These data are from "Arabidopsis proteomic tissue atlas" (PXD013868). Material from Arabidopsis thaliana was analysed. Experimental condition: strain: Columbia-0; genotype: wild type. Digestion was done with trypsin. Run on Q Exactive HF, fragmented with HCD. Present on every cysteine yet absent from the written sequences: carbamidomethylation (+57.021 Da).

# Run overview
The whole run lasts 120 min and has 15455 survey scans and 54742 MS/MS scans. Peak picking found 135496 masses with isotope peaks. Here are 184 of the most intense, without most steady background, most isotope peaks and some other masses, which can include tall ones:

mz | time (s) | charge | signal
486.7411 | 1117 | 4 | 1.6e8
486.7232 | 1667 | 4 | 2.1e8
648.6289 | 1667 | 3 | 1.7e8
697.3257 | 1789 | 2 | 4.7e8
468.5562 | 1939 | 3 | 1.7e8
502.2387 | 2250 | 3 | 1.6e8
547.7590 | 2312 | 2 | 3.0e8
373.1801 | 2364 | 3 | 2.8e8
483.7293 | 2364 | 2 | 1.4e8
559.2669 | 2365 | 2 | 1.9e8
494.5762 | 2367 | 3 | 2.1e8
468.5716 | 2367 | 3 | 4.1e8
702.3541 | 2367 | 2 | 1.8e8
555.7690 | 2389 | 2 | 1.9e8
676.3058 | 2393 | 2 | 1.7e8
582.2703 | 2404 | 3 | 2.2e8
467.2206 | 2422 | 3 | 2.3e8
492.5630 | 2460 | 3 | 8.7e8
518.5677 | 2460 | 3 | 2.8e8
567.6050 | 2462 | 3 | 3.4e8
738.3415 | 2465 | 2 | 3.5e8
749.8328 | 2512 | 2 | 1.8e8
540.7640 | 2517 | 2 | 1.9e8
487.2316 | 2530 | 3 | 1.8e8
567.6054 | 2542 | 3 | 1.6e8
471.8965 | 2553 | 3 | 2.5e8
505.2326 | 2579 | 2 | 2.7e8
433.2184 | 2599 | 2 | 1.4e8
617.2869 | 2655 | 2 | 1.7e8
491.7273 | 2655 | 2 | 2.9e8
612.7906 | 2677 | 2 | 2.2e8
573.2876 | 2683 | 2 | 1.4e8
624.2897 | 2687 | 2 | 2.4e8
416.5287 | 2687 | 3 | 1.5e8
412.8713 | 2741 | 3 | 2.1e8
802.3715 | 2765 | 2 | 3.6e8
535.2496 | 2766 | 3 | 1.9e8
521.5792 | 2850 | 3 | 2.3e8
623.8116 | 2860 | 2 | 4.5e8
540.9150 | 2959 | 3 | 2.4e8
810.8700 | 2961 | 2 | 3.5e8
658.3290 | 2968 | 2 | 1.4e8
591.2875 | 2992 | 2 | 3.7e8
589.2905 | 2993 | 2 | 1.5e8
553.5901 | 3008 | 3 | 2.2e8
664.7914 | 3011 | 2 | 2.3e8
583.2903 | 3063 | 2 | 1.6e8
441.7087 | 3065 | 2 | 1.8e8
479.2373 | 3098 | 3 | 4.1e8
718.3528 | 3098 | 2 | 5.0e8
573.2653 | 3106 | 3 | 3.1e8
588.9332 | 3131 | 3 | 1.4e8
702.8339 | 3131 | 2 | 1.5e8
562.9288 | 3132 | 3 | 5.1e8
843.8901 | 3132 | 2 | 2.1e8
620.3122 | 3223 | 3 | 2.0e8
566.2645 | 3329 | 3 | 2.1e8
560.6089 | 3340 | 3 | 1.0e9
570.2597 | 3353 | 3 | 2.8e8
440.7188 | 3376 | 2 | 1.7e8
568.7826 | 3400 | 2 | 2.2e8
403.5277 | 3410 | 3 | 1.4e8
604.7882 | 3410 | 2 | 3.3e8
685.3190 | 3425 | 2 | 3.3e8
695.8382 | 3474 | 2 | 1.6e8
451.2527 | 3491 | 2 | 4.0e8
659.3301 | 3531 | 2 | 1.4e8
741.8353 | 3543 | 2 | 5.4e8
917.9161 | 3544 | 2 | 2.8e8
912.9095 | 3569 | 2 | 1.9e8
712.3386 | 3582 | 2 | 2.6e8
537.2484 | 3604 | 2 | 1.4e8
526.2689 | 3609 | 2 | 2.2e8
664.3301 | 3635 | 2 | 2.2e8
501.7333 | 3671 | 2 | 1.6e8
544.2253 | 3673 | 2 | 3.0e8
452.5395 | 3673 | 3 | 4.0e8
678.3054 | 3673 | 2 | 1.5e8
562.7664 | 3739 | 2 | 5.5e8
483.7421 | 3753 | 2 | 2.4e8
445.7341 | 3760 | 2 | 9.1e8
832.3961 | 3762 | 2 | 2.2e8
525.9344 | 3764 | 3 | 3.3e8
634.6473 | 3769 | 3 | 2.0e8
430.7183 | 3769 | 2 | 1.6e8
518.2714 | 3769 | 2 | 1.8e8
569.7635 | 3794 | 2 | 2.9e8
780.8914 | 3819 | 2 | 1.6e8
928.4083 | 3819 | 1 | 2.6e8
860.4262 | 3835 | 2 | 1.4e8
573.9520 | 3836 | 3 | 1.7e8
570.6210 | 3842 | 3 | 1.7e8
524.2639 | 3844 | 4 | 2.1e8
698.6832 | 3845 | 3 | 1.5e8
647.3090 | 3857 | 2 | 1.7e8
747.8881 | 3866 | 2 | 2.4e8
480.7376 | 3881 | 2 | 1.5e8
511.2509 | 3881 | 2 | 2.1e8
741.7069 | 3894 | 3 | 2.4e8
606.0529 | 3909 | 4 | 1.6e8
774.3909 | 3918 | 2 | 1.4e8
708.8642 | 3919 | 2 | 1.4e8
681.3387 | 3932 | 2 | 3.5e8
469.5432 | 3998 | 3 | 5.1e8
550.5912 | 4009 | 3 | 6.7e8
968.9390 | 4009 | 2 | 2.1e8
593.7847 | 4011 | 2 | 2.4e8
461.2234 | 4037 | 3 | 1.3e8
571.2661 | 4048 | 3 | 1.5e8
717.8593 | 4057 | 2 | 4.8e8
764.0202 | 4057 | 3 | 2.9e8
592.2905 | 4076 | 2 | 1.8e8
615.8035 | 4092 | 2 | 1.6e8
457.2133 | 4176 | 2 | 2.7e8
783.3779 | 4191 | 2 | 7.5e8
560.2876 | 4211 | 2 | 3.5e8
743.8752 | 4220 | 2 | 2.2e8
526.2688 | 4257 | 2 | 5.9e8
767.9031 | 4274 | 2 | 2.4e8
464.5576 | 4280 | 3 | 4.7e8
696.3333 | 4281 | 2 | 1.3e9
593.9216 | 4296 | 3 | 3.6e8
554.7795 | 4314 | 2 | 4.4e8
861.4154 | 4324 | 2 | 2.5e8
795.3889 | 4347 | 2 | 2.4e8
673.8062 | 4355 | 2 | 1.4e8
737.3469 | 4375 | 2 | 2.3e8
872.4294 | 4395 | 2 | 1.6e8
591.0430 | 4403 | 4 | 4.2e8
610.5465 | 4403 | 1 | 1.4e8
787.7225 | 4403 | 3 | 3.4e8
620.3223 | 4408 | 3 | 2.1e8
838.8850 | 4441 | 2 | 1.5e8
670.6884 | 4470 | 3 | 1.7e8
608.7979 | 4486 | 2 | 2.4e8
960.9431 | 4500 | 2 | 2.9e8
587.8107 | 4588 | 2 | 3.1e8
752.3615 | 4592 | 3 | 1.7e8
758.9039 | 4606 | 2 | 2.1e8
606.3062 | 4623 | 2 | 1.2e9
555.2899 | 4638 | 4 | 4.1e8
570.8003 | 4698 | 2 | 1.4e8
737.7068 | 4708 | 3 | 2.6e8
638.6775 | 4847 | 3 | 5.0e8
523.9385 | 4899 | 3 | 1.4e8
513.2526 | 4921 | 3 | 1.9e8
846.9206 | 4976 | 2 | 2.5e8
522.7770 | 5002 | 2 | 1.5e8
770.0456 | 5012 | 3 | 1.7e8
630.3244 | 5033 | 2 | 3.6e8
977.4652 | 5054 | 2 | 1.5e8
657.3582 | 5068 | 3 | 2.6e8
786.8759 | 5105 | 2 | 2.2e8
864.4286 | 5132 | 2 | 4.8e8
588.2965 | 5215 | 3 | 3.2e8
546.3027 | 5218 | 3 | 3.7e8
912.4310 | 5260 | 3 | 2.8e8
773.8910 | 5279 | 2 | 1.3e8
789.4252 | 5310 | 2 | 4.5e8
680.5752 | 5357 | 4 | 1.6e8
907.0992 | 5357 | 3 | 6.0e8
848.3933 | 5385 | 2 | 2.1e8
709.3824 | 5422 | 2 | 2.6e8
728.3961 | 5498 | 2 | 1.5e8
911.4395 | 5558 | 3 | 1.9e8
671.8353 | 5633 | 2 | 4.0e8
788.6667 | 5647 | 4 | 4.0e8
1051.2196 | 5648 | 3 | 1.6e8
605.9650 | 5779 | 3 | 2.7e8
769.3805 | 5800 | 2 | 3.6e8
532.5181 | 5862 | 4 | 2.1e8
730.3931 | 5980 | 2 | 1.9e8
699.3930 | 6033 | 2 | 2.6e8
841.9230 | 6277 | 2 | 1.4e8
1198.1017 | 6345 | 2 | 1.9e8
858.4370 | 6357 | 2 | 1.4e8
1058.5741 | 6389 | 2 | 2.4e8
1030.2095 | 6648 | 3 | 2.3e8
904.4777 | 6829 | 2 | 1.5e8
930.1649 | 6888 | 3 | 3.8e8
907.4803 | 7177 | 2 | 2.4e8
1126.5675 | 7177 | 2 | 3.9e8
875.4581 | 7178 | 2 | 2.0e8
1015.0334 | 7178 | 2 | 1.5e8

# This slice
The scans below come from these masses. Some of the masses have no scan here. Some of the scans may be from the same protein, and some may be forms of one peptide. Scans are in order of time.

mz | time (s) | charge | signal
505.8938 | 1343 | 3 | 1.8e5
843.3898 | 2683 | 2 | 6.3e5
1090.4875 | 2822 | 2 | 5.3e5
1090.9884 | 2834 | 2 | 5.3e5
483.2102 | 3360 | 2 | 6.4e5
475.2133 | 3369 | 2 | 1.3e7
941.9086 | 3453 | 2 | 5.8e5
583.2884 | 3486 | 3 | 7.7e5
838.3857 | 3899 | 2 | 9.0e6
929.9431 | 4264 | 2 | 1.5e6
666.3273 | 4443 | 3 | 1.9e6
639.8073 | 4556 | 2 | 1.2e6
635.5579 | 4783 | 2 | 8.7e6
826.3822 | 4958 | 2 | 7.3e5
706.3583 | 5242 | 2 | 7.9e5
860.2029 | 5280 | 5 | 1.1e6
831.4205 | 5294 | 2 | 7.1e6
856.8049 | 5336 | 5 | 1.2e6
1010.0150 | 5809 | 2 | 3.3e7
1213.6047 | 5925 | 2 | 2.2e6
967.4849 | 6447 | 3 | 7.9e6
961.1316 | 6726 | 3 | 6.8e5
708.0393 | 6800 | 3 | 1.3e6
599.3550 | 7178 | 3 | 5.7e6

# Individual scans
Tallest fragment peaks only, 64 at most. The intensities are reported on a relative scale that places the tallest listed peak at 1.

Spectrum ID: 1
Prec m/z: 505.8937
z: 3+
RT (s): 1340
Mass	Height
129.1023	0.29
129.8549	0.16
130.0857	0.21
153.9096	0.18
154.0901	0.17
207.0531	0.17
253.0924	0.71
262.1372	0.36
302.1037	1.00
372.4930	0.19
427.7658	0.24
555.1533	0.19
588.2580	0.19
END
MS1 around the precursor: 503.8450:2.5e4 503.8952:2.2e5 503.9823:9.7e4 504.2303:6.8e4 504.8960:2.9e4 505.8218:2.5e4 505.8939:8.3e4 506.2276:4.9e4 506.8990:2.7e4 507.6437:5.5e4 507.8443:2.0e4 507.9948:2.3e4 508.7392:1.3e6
Proposed sequence: DHSVDRSDLNDDK, tentative, 60%
Source protein: Paired amphipathic helix protein Sin3-like 2 (SNL2, Q9LFQ3), if the peptide is right
Peak labels:
129.1023  y1-H2O
130.0857  y1-NH3
253.0924  b2
262.1372  y2

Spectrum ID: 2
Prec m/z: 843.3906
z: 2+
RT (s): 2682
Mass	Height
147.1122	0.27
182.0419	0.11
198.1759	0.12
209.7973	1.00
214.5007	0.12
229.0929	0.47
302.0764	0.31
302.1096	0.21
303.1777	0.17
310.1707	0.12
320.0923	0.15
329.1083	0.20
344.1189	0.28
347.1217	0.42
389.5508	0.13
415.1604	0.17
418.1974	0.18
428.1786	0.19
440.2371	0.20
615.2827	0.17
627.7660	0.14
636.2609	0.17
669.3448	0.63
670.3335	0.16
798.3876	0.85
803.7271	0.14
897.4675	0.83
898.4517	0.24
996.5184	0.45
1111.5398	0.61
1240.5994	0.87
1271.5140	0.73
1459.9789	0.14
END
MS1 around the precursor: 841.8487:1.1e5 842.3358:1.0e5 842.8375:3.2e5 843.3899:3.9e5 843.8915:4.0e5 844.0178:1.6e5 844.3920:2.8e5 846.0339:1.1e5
Proposed sequence: GSDSVEDVVETQHQR, confident, 99%
Source protein: Paired amphipathic helix protein Sin3-like 2 (SNL2, Q9LFQ3)
Peak labels:
303.1777  y2
329.1083  b4-H2O
347.1217  b4
428.1786  b5-H2O
440.2371  y3
669.3448  y5
670.3335  y11^2
798.3876  y6
897.4675  y7
996.5184  y8
1111.5398  y9
1240.5994  y10

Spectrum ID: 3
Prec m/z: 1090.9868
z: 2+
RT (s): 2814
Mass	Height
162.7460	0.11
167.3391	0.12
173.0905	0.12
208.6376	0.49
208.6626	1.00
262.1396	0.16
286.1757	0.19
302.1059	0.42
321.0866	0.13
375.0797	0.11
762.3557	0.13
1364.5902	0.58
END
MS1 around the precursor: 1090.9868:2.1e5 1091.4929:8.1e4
Proposed sequence: TAIAQDESPVSGM(ox)DVDNTADK with an M+1 precursor, fairly confident, 90%
Source protein: Nodulin-like protein (At2g34350, O80784)
Peak labels:
173.0905  b2
262.1396  y2
286.1757  b3
762.3557  y7
1364.5902  y13

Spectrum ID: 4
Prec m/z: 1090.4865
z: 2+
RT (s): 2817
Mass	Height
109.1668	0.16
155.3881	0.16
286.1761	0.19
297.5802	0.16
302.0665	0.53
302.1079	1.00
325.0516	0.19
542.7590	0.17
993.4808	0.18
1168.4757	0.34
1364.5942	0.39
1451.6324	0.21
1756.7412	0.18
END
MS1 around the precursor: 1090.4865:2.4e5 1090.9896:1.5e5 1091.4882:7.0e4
Proposed sequence: TAIAQDESPVSGM(ox)DVDNTADK, tentative, 60%
Source protein: Nodulin-like protein (At2g34350, O80784), if the peptide is right
Peak labels:
286.1761  b3
1168.4757  y11
1364.5942  y13
1451.6324  y14

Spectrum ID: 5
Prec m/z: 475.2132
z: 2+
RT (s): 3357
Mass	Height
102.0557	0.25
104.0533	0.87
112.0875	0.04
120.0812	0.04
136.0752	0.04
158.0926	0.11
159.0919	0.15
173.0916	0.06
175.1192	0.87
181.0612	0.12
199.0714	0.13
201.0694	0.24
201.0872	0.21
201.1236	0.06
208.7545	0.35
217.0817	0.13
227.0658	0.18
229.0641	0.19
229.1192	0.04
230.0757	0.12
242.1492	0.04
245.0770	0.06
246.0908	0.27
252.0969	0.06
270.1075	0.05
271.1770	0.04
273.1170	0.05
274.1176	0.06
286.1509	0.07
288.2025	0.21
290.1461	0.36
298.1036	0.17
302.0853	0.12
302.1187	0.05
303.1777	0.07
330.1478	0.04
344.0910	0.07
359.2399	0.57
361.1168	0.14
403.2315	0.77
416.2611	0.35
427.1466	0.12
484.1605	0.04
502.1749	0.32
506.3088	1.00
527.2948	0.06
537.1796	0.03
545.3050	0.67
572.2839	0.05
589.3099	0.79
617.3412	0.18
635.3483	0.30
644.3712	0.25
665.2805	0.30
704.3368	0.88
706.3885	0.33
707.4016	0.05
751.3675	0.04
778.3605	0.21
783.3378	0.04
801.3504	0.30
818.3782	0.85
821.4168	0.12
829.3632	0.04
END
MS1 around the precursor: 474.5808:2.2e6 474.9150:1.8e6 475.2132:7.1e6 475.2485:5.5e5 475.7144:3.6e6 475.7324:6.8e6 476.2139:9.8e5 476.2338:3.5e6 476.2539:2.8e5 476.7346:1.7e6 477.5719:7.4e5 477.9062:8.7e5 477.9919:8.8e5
Proposed sequence: MNDWIDR, confident, 99%
Source protein: Choline transporter protein 1 (CHER1, Q94AN2)
Peak labels:
104.0533  Imm-M
112.0875  Imm-R-NH3
158.0926  y1-NH3
159.0919  Imm-W
175.1192  y1
201.1236  internal ID-CO
229.0641  b2-NH3
229.1192  internal ID
230.0757  internal ND
246.0908  b2
273.1170  y2-NH3
286.1509  y4-H2O^2
290.1461  y2
344.0910  b3-NH3
361.1168  b3
403.2315  y3
572.2839  y4-NH3
589.3099  y4
704.3368  y5
801.3504  y6-NH3
818.3782  y6
Likely also present: EDAEFALR, charge 2, m/z 475.73; its peaks: b2 245.0770, y2 288.2025, y3 359.2399, y4 506.3088, y5 635.3483, y6 706.3885, y7 821.4168

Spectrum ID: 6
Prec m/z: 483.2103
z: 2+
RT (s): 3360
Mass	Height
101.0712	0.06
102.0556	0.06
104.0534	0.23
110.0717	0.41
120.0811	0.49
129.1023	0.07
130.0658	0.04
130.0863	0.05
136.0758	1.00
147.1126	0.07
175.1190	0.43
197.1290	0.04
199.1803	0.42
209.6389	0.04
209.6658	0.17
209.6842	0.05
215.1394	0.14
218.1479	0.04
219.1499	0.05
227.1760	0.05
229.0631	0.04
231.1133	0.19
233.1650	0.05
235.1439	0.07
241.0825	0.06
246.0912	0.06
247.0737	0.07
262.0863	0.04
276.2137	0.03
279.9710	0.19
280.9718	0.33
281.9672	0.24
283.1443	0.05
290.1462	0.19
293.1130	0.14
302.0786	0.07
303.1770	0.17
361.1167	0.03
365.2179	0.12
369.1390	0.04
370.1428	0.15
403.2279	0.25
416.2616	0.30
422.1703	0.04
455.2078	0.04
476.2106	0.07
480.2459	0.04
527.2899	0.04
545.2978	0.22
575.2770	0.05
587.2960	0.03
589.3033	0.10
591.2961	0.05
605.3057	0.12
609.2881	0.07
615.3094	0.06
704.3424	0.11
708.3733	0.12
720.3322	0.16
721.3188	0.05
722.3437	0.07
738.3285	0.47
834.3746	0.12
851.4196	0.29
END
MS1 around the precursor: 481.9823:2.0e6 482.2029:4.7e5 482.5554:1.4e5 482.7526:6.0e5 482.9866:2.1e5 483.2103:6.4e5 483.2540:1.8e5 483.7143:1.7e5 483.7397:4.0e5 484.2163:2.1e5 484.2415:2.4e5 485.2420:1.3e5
Relative to scan 5, the neutral mass is about 15.99 Da heavier. Recurring here: that scan's b2, b3, y1, y2 and y3. Moved by the same mass: scan 5's y4 to 605.3057, y5 to 720.3322, y6 to 834.3746.
Proposed sequence: MNDW(ox)IDR, confident, 98%
Source protein: Choline transporter protein 1 (CHER1, Q94AN2)
Peak labels:
104.0534  Imm-M
175.1190  y1
229.0631  b2-NH3
246.0912  b2
290.1462  y2
361.1167  b3
403.2279  y3
587.2960  y4-H2O
605.3057  y4
720.3322  y5
834.3746  y6
Likely also present: ILEEDFAK, charge 2, m/z 482.75; its peaks: y1 147.1126, y2 218.1479, b2 227.1760, y3 365.2179, y4 480.2459, y5 609.2881, y6 738.3285, y7 851.4196

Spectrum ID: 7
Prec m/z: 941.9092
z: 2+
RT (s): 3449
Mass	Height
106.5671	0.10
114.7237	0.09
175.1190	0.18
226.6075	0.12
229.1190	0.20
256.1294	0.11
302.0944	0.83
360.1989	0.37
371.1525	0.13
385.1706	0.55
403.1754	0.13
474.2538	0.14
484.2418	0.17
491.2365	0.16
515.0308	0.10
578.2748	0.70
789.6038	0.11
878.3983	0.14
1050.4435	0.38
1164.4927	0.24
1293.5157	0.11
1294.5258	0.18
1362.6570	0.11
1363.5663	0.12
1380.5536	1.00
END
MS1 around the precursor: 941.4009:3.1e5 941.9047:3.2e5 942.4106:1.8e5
Proposed sequence: LDSSVSENGDNWSMGQR with an M+1 precursor, confident, 99%
Source protein: ABC transporter C family member 3 (ABCC3, Q9LK64)
Peak labels:
175.1190  y1
229.1190  b2
360.1989  y3
385.1706  b4-H2O
403.1754  b4
484.2418  b5-H2O
491.2365  y4
578.2748  y5
878.3983  y7
1050.4435  y9
1164.4927  y10
1293.5157  y11
1294.5258  y11+i
1380.5536  y12

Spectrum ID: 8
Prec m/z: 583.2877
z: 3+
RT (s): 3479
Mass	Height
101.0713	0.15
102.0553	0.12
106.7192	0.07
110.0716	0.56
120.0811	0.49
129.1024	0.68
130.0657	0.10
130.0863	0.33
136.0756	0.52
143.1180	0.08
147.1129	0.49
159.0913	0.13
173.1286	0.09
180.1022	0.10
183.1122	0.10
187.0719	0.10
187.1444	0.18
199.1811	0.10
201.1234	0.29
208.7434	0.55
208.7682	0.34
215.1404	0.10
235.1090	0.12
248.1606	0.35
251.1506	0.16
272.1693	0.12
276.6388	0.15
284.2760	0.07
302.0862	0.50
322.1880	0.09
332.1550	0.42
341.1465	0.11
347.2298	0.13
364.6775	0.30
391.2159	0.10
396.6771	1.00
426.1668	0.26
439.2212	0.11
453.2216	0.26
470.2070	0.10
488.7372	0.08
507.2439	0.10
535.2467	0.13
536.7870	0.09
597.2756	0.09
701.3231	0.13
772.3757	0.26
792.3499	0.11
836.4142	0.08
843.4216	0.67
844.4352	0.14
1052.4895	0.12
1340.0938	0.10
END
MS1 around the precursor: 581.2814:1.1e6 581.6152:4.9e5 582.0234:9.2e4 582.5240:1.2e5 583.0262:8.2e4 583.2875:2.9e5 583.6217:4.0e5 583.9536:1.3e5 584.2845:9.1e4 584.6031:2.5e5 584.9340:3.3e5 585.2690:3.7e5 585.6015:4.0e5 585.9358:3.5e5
Proposed sequence: HLM(ox)HQEIAFYDVTK, confident, 99%
Source protein: ABC transporter B family member 27 (ABCB27, Q0WML0)
Peak labels:
101.0713  Imm-Q
102.0553  Imm-E
110.0716  Imm-H
120.0811  Imm-F
129.1024  y1-H2O
130.0863  y1-NH3
136.0756  Imm-Y
147.1129  y1
173.1286  internal VT-CO
183.1122  internal VT-H2O
201.1234  internal VT
248.1606  y2
251.1506  b2
332.1550  b5^2
347.2298  y3
396.6771  b6^2
426.1668  internal FYD
453.2216  b7^2
488.7372  b8^2
535.2467  b4
701.3231  b11^2
792.3499  b6
843.4216  y7

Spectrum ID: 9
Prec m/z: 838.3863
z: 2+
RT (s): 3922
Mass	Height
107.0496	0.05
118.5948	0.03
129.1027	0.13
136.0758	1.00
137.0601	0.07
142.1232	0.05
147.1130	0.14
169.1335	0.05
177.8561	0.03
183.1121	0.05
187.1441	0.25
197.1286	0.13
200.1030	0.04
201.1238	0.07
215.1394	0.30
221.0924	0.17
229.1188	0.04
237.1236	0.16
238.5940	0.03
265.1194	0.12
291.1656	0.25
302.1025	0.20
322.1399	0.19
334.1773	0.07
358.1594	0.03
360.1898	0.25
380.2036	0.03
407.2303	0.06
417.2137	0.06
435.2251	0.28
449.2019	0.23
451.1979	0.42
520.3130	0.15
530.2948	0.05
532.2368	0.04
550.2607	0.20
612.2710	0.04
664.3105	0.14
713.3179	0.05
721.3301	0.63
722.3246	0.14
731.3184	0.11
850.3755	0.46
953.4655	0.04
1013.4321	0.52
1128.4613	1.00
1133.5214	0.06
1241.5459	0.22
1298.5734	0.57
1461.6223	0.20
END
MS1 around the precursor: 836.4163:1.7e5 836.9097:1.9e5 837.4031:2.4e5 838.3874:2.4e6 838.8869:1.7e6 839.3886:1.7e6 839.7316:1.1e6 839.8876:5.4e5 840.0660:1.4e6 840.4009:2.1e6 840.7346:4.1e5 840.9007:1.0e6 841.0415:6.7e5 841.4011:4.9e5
Proposed sequence: LTYGLDYEGNVCGSK, confident, 99%
Source protein: Choline transporter protein 1 (CHER1, Q94AN2)
Peak labels:
129.1027  y1-H2O
136.0758  Imm-Y
147.1130  y1
187.1441  a2
197.1286  b2-H2O
201.1238  internal LD-CO
215.1394  b2
221.0924  internal YG
229.1188  internal LD
237.1236  internal TY-CO
265.1194  internal TY
291.1656  y3
322.1399  internal TYG
334.1773  internal YGL
360.1898  b3-H2O
407.2303  a4
417.2137  b4-H2O
435.2251  b4
449.2019  internal YGLD
451.1979  y4
530.2948  b5-H2O
550.2607  y5
612.2710  y11-H2O^2
664.3105  y6
721.3301  y7
722.3246  y13-H2O^2
731.3184  y13^2
850.3755  y8
1013.4321  y9
1128.4613  y10
1241.5459  y11
1298.5734  y12
1461.6223  y13

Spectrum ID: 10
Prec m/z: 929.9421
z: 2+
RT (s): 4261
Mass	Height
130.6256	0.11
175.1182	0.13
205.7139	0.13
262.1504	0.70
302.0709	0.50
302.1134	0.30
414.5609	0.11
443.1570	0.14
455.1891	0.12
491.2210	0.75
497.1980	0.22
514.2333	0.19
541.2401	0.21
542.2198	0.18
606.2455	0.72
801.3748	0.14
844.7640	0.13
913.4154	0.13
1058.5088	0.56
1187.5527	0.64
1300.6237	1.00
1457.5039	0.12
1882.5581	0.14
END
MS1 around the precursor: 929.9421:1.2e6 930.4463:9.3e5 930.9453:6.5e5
Proposed sequence: SNSNGVLEEPLLN(deam)GGDSR, fairly confident, 90%
Source protein: ABC transporter C family member 3 (ABCC3, Q9LK64)
Peak labels:
175.1182  y1
262.1504  y2
443.1570  b5-NH3
491.2210  y5
541.2401  b6-H2O
542.2198  b6-NH3
606.2455  y6
801.3748  b8
1058.5088  y10
1187.5527  y11
1300.6237  y12

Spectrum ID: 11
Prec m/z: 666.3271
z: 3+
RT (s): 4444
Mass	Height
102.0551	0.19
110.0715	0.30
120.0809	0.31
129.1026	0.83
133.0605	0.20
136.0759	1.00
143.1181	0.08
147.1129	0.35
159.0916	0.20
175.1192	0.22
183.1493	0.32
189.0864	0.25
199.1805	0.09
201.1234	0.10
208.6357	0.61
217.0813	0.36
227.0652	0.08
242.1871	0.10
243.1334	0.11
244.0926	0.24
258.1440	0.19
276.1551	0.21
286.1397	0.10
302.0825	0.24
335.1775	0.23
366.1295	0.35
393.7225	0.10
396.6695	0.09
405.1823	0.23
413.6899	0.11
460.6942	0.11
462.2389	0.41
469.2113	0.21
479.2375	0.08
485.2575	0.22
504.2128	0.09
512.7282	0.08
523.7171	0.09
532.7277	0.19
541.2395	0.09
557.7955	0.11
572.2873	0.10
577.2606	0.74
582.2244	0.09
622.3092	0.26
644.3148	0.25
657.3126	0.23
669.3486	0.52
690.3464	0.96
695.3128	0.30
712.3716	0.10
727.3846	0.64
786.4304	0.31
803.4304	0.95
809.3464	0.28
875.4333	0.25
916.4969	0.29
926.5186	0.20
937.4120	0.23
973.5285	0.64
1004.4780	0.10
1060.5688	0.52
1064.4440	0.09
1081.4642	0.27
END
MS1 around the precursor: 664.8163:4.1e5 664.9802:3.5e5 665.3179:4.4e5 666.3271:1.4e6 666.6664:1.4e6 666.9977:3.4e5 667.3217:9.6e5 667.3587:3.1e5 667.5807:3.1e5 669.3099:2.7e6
Proposed sequence: INHNSENQSGLLIDWEK, confident, 99%
Source protein: hypothetical protein (AT9943_LOCUS5642, A0A7G2E9A5)
Peak labels:
102.0551  Imm-E
110.0715  Imm-H
129.1026  y1-H2O
147.1129  y1
159.0916  Imm-W
189.0864  internal SE-CO
217.0813  internal SE
244.0926  internal EN
258.1440  y2-H2O
276.1551  y2
396.6695  b7-NH3^2
405.1823  b7^2
460.6942  b8-NH3^2
462.2389  y3
469.2113  b8^2
479.2375  b4
504.2128  b9-NH3^2
512.7282  b9^2
532.7277  b10-NH3^2
541.2395  b10^2
577.2606  y4
690.3464  y5
695.3128  b6
803.4304  y6
809.3464  b7
937.4120  b8
973.5285  y8
1060.5688  y9
1064.4440  b10-NH3
1081.4642  b10

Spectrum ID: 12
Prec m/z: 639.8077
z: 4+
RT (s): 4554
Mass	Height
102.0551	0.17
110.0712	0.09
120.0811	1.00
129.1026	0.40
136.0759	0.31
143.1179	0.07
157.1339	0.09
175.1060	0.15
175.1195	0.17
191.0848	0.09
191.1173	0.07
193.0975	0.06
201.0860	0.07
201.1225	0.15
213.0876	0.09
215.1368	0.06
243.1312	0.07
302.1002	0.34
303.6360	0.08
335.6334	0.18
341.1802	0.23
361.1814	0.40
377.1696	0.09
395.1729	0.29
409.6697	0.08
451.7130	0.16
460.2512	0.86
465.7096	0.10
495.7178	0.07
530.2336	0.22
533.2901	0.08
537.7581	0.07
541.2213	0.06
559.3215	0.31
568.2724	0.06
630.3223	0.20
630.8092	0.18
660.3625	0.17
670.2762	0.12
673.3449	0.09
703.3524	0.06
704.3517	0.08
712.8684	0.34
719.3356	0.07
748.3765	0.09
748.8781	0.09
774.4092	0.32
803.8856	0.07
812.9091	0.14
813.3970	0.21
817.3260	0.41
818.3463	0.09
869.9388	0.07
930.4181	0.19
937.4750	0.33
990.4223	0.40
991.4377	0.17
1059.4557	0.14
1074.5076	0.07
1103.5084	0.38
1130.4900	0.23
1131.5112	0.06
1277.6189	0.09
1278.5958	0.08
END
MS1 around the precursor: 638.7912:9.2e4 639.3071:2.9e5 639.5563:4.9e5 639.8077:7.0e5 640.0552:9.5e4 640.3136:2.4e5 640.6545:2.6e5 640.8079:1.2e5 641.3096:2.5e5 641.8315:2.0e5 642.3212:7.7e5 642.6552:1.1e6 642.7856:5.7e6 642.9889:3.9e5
Proposed sequence: M(ox)ANAHEFIEAFPDKYNTVVGER with an M+2 precursor, confident, 98%
Source protein: ABC transporter B family member 27 (ABCB27, Q0WML0)
Peak labels:
102.0551  Imm-E
110.0712  Imm-H
120.0811  Imm-F
136.0759  Imm-Y
175.1195  y1
191.0848  a2
201.0860  internal EA
201.1225  internal TV
213.0876  internal PD
335.6334  b6^2
341.1802  internal PDK
361.1814  y3
460.2512  y4
465.7096  b8^2
530.2336  b9^2
533.2901  y9^2
541.2213  b5
559.3215  y5
630.3223  y11-H2O^2
630.8092  y11-NH3^2
660.3625  y6
704.3517  y12-NH3^2
712.8684  y12^2
719.3356  internal PDKYNT
748.3765  y13^2
748.8781  y13^2+i
774.4092  y7
803.8856  y14-H2O^2
812.9091  y14^2
817.3260  b7
930.4181  b8
937.4750  y8
1059.4557  b9
1130.4900  b10

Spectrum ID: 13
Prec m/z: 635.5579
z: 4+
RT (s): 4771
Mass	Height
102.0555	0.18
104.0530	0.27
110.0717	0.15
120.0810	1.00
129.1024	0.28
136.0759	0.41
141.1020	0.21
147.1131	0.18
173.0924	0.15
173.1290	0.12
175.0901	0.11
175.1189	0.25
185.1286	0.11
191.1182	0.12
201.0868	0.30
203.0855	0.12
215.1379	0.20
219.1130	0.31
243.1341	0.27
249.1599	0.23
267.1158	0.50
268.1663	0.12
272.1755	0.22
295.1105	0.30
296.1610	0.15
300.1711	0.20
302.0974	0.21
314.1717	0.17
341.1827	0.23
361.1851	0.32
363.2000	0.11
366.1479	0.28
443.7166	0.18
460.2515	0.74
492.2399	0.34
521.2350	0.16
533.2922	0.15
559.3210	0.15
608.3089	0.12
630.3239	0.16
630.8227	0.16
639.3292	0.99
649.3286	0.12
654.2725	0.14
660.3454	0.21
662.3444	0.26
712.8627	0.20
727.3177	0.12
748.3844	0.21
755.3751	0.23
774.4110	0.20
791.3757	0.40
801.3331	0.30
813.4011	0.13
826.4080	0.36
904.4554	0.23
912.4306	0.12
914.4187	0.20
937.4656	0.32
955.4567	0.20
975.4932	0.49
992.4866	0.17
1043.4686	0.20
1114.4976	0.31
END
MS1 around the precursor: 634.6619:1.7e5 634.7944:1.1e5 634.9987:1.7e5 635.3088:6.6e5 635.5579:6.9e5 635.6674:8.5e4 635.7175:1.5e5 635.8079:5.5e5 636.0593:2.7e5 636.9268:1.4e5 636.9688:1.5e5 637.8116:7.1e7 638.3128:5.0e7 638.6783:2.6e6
Proposed sequence: MANAHEFIEAFPDKYNTVVGER with an M+1 precursor, confident, 99%
Source protein: ABC transporter B family member 27 (ABCB27, Q0WML0)
Peak labels:
102.0555  Imm-E
104.0530  Imm-M
110.0717  Imm-H
120.0810  Imm-F
136.0759  Imm-Y
173.0924  internal EA-CO
175.0901  a2
175.1189  y1
191.1182  internal AF-CO
201.0868  internal EA
203.0855  b2
215.1379  internal IE-CO
219.1130  internal AF
243.1341  internal IE
296.1610  internal IEA-H2O
314.1717  internal IEA
341.1827  internal PDK
361.1851  y3
460.2515  y4
521.2350  internal DKYN
533.2922  y9^2
559.3210  y5
630.3239  y11-H2O^2
630.8227  y11-NH3^2
639.3292  y11^2
654.2725  b6
712.8627  y12^2
748.3844  y13^2
774.4110  y7
801.3331  b7
914.4187  b8
937.4656  y8
1043.4686  b9
1114.4976  b10

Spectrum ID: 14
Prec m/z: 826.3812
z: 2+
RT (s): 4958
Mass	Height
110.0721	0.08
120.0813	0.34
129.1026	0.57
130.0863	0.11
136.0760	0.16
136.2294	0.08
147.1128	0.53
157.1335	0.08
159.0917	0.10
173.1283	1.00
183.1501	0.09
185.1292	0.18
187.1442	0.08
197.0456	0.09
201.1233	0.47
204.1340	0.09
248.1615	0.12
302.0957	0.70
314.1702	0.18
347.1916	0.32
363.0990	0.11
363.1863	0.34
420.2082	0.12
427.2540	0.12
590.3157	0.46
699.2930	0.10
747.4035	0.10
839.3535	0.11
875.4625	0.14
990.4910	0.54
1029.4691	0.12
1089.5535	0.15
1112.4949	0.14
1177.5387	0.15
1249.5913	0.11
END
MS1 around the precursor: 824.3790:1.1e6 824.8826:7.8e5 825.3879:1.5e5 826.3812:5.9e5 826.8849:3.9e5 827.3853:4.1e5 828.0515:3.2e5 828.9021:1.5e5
Proposed sequence: SISDCVDWVVQSEK, confident, 99%
Source protein: At3g11590/F24K9_26 (F24K9.26, Q9CAW9)
Peak labels:
129.1026  y1-H2O
130.0863  y1-NH3
147.1128  y1
159.0917  Imm-W
173.1283  a2
201.1233  b2
363.0990  internal SDC
363.1863  y3
590.3157  y5
875.4625  y7
990.4910  y8
1089.5535  y9
1249.5913  y10

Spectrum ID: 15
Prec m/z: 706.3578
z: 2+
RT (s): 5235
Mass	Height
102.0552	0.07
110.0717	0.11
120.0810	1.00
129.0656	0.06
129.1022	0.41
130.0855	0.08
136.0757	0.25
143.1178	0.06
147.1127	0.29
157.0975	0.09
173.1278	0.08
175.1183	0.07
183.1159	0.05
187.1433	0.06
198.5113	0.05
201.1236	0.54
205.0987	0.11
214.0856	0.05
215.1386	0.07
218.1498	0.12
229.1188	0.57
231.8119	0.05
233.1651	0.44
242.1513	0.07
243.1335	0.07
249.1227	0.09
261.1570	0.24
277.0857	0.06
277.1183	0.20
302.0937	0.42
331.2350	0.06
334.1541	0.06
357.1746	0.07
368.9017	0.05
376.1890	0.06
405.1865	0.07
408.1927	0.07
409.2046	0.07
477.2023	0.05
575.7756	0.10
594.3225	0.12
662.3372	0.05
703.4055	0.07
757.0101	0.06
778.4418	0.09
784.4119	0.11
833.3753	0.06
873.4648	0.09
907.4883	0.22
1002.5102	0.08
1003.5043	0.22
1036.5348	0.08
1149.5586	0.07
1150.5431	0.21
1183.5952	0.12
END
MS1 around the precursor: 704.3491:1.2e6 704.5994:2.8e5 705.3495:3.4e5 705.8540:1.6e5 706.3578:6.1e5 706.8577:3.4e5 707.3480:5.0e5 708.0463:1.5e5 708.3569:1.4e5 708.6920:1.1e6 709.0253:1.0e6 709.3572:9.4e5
Proposed sequence: VEFEEAISFVNK, confident, 99%
Source protein: Paired amphipathic helix protein Sin3-like 2 (SNL2, Q9LFQ3) (or a close relative)
Peak labels:
102.0552  Imm-E
120.0810  Imm-F
129.1022  y1-H2O
130.0855  y1-NH3
147.1127  y1
201.1236  a2
229.1188  b2
249.1227  internal EF-CO
261.1570  y2
277.1183  internal EF
376.1890  b3
594.3225  y5
778.4418  y7
907.4883  y8
1036.5348  y9
1183.5952  y10

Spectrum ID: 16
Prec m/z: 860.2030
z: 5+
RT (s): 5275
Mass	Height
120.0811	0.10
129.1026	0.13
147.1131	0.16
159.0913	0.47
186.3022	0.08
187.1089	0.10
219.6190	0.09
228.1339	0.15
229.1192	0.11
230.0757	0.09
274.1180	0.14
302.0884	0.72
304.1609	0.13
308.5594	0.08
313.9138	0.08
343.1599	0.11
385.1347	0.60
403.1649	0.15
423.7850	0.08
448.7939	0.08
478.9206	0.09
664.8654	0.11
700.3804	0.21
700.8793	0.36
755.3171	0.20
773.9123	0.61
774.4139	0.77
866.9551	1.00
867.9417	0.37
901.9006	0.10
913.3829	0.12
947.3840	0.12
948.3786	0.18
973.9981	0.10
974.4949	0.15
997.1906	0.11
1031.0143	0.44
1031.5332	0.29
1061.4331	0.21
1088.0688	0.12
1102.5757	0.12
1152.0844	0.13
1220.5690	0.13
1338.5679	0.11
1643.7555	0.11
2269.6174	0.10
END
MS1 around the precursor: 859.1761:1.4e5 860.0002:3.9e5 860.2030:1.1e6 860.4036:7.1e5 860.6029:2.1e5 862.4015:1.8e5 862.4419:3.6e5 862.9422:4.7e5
Proposed sequence: VSSM(ox)SSSGDKCPVGNPDGDVELNDVWFAYPSRPSHMILK with an M+2 precursor, fairly confident, 85%
Source protein: ABC transporter B family member 27 (ABCB27, Q0WML0)
Peak labels:
120.0811  Imm-F
129.1026  y1-H2O
147.1131  y1
159.0913  Imm-W
187.1089  b2
228.1339  internal LN
229.1192  internal VE
230.0757  internal ND
343.1599  internal LND
385.1347  internal PDGD
403.1649  b4-H2O
664.8654  y11^2
700.3804  y12^2
700.8793  y12^2+i
755.3171  b15^2
773.9123  y13^2
774.4139  y13^2+i
866.9551  y14^2
947.3840  b19^2
973.9981  y16^2
974.4949  y16^2+i
1031.0143  y17^2
1061.4331  b21^2
1152.0844  y19^2
1338.5679  b13

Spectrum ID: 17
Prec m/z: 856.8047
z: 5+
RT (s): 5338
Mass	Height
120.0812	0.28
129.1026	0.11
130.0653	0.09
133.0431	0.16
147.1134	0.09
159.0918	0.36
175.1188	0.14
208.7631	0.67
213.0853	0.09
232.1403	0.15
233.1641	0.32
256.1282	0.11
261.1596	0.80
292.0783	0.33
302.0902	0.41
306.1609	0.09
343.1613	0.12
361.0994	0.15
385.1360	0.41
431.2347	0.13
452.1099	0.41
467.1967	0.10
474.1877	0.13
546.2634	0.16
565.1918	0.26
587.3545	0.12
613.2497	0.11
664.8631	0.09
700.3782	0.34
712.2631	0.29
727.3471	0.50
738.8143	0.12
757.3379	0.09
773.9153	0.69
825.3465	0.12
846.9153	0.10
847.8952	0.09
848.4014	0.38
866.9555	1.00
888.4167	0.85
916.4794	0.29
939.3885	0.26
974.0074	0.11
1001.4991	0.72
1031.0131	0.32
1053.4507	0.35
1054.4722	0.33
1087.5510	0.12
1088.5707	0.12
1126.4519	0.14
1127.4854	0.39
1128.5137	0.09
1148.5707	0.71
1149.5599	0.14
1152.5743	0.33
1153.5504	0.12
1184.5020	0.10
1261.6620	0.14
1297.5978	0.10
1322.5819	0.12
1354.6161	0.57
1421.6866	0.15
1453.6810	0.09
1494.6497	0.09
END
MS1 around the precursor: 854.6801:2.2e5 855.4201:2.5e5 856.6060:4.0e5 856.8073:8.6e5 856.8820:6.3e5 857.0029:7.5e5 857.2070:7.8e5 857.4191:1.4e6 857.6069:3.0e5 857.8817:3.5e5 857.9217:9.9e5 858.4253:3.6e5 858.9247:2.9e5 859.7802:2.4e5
Proposed sequence: VSSMSSSGDKCPVGNPDGDVELNDVWFAYPSRPSHMILK with an M+1 precursor, fairly confident, 85%
Source protein: ABC transporter B family member 27 (ABCB27, Q0WML0)
Peak labels:
120.0812  Imm-F
129.1026  y1-H2O
133.0431  Imm-C(cam)
147.1134  y1
159.0918  Imm-W
256.1282  b3-H2O
343.1613  internal LND
385.1360  internal PDGD
613.2497  internal PDGDVE
664.8631  y11^2
700.3782  y12^2
738.8143  b15-NH3^2
773.9153  y13^2
866.9555  y14^2
916.4794  y15^2
939.3885  b19^2
974.0074  y16^2
1031.0131  y17^2
1053.4507  b21^2
1087.5510  y18^2
1126.4519  b11
1322.5819  b13

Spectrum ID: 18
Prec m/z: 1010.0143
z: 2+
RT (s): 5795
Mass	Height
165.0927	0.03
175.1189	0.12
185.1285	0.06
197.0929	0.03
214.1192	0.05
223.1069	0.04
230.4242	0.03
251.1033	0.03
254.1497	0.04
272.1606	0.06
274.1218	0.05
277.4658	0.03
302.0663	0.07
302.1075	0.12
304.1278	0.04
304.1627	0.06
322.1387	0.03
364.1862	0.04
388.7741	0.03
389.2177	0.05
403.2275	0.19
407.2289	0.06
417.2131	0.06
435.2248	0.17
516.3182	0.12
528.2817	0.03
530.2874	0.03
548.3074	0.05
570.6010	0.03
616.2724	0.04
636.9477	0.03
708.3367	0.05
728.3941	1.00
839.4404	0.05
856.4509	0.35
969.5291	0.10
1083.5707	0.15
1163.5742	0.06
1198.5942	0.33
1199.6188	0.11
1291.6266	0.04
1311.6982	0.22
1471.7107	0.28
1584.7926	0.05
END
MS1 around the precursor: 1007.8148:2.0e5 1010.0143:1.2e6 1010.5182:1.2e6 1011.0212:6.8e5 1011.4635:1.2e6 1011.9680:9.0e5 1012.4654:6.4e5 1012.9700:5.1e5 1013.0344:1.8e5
Proposed sequence: LASYLCLDNLQPDIVER, confident, 99%
Source protein: ABC transporter C family member 3 (ABCC3, Q9LK64)
Peak labels:
175.1189  y1
185.1285  b2
223.1069  internal SY-CO
251.1033  internal SY
254.1497  b3-H2O
272.1606  b3
274.1218  internal LC
304.1278  internal ASY-H2O
304.1627  y2
322.1387  internal ASY
364.1862  internal SYL
403.2275  y3
407.2289  a4
417.2131  b4-H2O
435.2248  b4
516.3182  y4
530.2874  b5-H2O
548.3074  b5
708.3367  b6
728.3941  y6
839.4404  y7-NH3
856.4509  y7
969.5291  y8
1083.5707  y9
1163.5742  b10
1198.5942  y10
1291.6266  b11
1311.6982  y11
1471.7107  y12
1584.7926  y13

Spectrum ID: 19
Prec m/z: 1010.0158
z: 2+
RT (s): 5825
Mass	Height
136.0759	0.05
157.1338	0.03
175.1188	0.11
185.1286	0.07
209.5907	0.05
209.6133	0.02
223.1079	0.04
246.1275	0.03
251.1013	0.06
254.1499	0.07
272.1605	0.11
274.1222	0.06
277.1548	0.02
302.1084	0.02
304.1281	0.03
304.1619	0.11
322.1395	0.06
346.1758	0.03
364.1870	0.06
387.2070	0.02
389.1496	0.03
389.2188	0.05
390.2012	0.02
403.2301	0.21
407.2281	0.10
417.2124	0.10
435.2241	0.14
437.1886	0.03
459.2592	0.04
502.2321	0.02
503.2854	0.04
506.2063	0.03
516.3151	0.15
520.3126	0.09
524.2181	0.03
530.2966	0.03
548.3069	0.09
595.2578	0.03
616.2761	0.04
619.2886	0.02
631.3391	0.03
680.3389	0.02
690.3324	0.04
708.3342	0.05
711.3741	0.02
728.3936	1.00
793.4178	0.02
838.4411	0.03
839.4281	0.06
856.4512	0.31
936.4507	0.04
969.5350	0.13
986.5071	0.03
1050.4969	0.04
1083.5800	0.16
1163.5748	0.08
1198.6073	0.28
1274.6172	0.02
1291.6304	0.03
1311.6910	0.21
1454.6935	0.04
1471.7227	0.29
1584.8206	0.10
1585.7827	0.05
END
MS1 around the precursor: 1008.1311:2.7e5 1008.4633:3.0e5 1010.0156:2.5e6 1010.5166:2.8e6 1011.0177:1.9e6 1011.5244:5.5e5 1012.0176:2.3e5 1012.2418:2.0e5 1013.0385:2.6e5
The same precursor as scan 18. Shared peaks include scan 18's y4, y6, y7, y8, y9, y10, y11 and y12.
Proposed sequence: LASYLCLDNLQPDIVER, confident, 99%
Source protein: ABC transporter C family member 3 (ABCC3, Q9LK64)
Peak labels:
136.0759  Imm-Y
157.1338  a2
175.1188  y1
185.1286  b2
223.1079  internal SY-CO
246.1275  internal LC-CO
251.1013  internal SY
254.1499  b3-H2O
272.1605  b3
274.1222  internal LC
277.1548  internal YL
304.1281  internal ASY-H2O
304.1619  y2
322.1395  internal ASY
346.1758  internal SYL-H2O
364.1870  internal SYL
387.2070  internal LCL
389.1496  internal CLD
403.2301  y3
407.2281  a4
417.2124  b4-H2O
435.2241  b4
437.1886  internal YLC
502.2321  internal LCLD
516.3151  y4
520.3126  a5
524.2181  internal SYLC
530.2966  b5-H2O
548.3069  b5
631.3391  y5
680.3389  a6
690.3324  b6-H2O
708.3342  b6
711.3741  y6-NH3
728.3936  y6
838.4411  y7-H2O
839.4281  y7-NH3
856.4512  y7
936.4507  b8
969.5350  y8
1050.4969  b9
1083.5800  y9
1163.5748  b10
1198.6073  y10
1274.6172  b11-NH3
1291.6304  b11
1311.6910  y11
1454.6935  y12-NH3
1471.7227  y12

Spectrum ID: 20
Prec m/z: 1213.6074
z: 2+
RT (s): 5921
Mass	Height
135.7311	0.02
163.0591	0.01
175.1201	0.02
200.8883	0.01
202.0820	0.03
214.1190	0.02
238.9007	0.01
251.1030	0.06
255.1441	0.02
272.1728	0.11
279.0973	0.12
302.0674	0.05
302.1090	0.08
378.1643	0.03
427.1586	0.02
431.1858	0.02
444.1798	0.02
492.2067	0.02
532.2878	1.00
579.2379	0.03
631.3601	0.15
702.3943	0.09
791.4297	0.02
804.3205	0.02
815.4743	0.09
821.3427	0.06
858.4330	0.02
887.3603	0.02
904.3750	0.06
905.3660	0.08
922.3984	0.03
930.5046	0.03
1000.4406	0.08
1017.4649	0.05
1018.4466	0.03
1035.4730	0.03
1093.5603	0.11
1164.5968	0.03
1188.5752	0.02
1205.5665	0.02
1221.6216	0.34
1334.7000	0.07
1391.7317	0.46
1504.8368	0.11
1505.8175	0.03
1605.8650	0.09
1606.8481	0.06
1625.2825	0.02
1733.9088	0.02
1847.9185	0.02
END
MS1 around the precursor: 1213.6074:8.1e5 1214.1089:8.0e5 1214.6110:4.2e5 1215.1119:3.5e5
Proposed sequence: DYVNSNQTIGLGAYDLAVPYPR, confident, 99%
Source protein: Plant UBX domain-containing protein 11 (PUX11, Q9ZW74)
Peak labels:
175.1201  y1
202.0820  internal NS
214.1190  internal VN
251.1030  a2
255.1441  y2-NH3
272.1728  y2
279.0973  b2
378.1643  b3
431.1858  internal SNQT
444.1798  internal NSNQ
492.2067  b4
532.2878  y4
579.2379  b5
631.3601  y5
702.3943  y6
804.3205  b7-NH3
815.4743  y7
821.3427  b7
904.3750  b8-H2O
905.3660  b8-NH3
922.3984  b8
930.5046  y8
1017.4649  b9-H2O
1018.4466  b9-NH3
1035.4730  b9
1093.5603  y9
1164.5968  y10
1188.5752  b11-NH3
1205.5665  b11
1221.6216  y11
1334.7000  y12
1391.7317  y13
1504.8368  y14
1605.8650  y15
1733.9088  y16

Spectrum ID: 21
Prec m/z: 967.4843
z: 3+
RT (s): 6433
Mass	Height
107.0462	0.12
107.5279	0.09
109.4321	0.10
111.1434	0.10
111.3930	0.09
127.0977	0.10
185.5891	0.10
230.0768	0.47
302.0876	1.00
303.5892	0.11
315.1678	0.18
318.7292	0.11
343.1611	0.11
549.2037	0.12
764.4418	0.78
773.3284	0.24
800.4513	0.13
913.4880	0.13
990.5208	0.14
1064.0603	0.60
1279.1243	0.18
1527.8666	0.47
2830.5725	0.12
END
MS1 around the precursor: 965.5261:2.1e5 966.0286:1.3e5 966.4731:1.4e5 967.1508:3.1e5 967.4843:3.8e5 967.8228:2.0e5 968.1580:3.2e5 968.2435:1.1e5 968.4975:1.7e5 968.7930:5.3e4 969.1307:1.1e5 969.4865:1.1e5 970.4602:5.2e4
Proposed sequence: N(deam)GGLGCNVGEDGGLAPDISSLKEGLELVK with an M+1 precursor, tentative, 60%
Source protein: Cytosolic enolase 3 (ENO3, Q9ZW34), if the peptide is right
Peak labels:
230.0768  b3
315.1678  a4
343.1611  b4
764.4418  y14^2
773.3284  b8
1064.0603  y21^2
1279.1243  y25^2
1527.8666  y14

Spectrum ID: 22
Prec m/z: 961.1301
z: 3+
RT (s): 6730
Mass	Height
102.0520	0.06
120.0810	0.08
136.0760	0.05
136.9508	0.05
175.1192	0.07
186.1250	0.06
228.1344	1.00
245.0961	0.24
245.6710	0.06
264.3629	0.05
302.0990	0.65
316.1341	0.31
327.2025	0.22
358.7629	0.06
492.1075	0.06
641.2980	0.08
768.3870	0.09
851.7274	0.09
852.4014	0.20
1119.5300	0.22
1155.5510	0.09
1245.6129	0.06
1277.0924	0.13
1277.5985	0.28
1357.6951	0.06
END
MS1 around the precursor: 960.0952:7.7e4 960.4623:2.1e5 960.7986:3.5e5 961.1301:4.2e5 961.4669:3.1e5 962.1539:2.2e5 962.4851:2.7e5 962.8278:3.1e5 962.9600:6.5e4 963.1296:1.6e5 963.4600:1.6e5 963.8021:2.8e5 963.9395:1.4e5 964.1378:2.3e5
Proposed sequence: unassigned

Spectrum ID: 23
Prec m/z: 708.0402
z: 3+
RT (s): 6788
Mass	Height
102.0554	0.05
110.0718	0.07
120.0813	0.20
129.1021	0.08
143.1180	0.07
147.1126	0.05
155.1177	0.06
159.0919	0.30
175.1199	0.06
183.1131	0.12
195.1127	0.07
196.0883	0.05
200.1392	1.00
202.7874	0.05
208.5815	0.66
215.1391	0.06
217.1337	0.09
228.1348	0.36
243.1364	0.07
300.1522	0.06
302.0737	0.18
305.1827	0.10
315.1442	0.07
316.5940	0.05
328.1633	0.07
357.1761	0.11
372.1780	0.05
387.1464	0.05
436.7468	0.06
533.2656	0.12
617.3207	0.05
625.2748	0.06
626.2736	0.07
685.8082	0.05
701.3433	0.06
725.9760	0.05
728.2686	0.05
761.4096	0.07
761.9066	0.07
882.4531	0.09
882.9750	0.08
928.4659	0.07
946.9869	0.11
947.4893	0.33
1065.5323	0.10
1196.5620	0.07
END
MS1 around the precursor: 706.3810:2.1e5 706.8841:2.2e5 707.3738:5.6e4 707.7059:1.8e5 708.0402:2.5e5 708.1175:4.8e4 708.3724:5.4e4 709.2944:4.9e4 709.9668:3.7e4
Proposed sequence: NLEELLVLMHNICHVSAK with an M+2 precursor, confident, 99%
Source protein: Nodulin-like protein (At2g34350, O80784)
Peak labels:
102.0554  Imm-E
110.0718  Imm-H
129.1021  y1-H2O
147.1126  y1
200.1392  a2
228.1348  b2
305.1827  y3
357.1761  b3
372.1780  internal LEE
533.2656  y9^2
701.3433  y6
761.4096  y13^2
761.9066  y13^2+i
882.4531  y15^2
928.4659  y8
946.9869  y16^2
947.4893  y16^2+i
1065.5323  y9
1196.5620  y10

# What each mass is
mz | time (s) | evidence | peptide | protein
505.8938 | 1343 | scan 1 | DHSVDRSDLNDDK (uncertain) | SNL2, if the peptide is right
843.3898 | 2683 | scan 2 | GSDSVEDVVETQHQR | SNL2
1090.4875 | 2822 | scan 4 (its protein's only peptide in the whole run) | TAIAQDESPVSGM(ox)DVDNTADK (uncertain) | Nodulin-like protein (O80784), if the peptide is right (rests on one peptide)
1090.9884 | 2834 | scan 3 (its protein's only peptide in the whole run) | TAIAQDESPVSGM(ox)DVDNTADK with an M+1 precursor | Nodulin-like protein (O80784) (rests on one peptide)
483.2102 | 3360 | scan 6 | MNDW(ox)IDR | CHER1
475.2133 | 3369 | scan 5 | MNDWIDR | CHER1
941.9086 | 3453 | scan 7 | LDSSVSENGDNWSMGQR with an M+1 precursor | ABCC3
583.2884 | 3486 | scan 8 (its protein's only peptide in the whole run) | HLM(ox)HQEIAFYDVTK | ABCB27 (rests on one peptide)
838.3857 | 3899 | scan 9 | LTYGLDYEGNVCGSK | CHER1
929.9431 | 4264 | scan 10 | SNSNGVLEEPLLN(deam)GGDSR | ABCC3
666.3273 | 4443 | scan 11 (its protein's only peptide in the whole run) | INHNSENQSGLLIDWEK | hypothetical protein (A0A7G2E9A5) (rests on one peptide)
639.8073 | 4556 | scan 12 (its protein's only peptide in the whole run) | M(ox)ANAHEFIEAFPDKYNTVVGER with an M+2 precursor | ABCB27 (rests on one peptide)
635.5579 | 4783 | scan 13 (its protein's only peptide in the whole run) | MANAHEFIEAFPDKYNTVVGER with an M+1 precursor | ABCB27 (rests on one peptide)
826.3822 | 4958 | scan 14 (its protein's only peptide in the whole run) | SISDCVDWVVQSEK | F24K9.26 (rests on one peptide)
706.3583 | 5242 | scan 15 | VEFEEAISFVNK | SNL2 (or a close relative)
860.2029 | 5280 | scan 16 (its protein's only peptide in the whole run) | VSSM(ox)SSSGDKCPVGNPDGDVELNDVWFAYPSRPSHMILK with an M+2 precursor | ABCB27 (rests on one peptide)
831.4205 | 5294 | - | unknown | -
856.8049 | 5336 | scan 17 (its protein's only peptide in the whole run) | VSSMSSSGDKCPVGNPDGDVELNDVWFAYPSRPSHMILK with an M+1 precursor | ABCB27 (rests on one peptide)
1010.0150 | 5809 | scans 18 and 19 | LASYLCLDNLQPDIVER | ABCC3
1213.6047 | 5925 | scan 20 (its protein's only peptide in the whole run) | DYVNSNQTIGLGAYDLAVPYPR | PUX11 (rests on one peptide)
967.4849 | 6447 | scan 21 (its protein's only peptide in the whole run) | N(deam)GGLGCNVGEDGGLAPDISSLKEGLELVK with an M+1 precursor (uncertain) | ENO3, if the peptide is right (rests on one peptide)
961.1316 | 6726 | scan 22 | unknown | -
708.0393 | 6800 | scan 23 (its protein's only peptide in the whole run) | NLEELLVLMHNICHVSAK with an M+2 precursor | Nodulin-like protein (O80784) (rests on one peptide)
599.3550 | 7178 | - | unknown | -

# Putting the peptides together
- Scans 2 and 15: 2 peptides of Paired amphipathic helix protein Sin3-like 2 (SNL2, Q9LFQ3). These scans cover residues 132-143 and 744-758 of its 1367 residues. 1 of the peptides could also come from a close relative. Scan 1 may belong here too.
- Scans 3 and 23: 2 peptides of Nodulin-like protein (At2g34350, O80784). These scans cover residues 1764-1784 and 1850-1867 of its 2301 residues. Scan 4 may belong here too.
- Scans 5, 6 and 9: 2 peptides of Choline transporter protein 1 (CHER1, Q94AN2). These scans cover residues 63-77 and 143-149 of its 700 residues.
- Scans 7, 10, 18 and 19: 3 peptides of ABC transporter C family member 3 (ABCC3, Q9LK64). These scans cover residues 208-225, 614-630 and 1395-1411 of its 1514 residues.
- Scans 8, 12, 13, 16 and 17: 3 peptides of ABC transporter B family member 27 (ABCB27, Q0WML0). These scans cover residues 159-172, 377-415 and 511-532 of its 644 residues.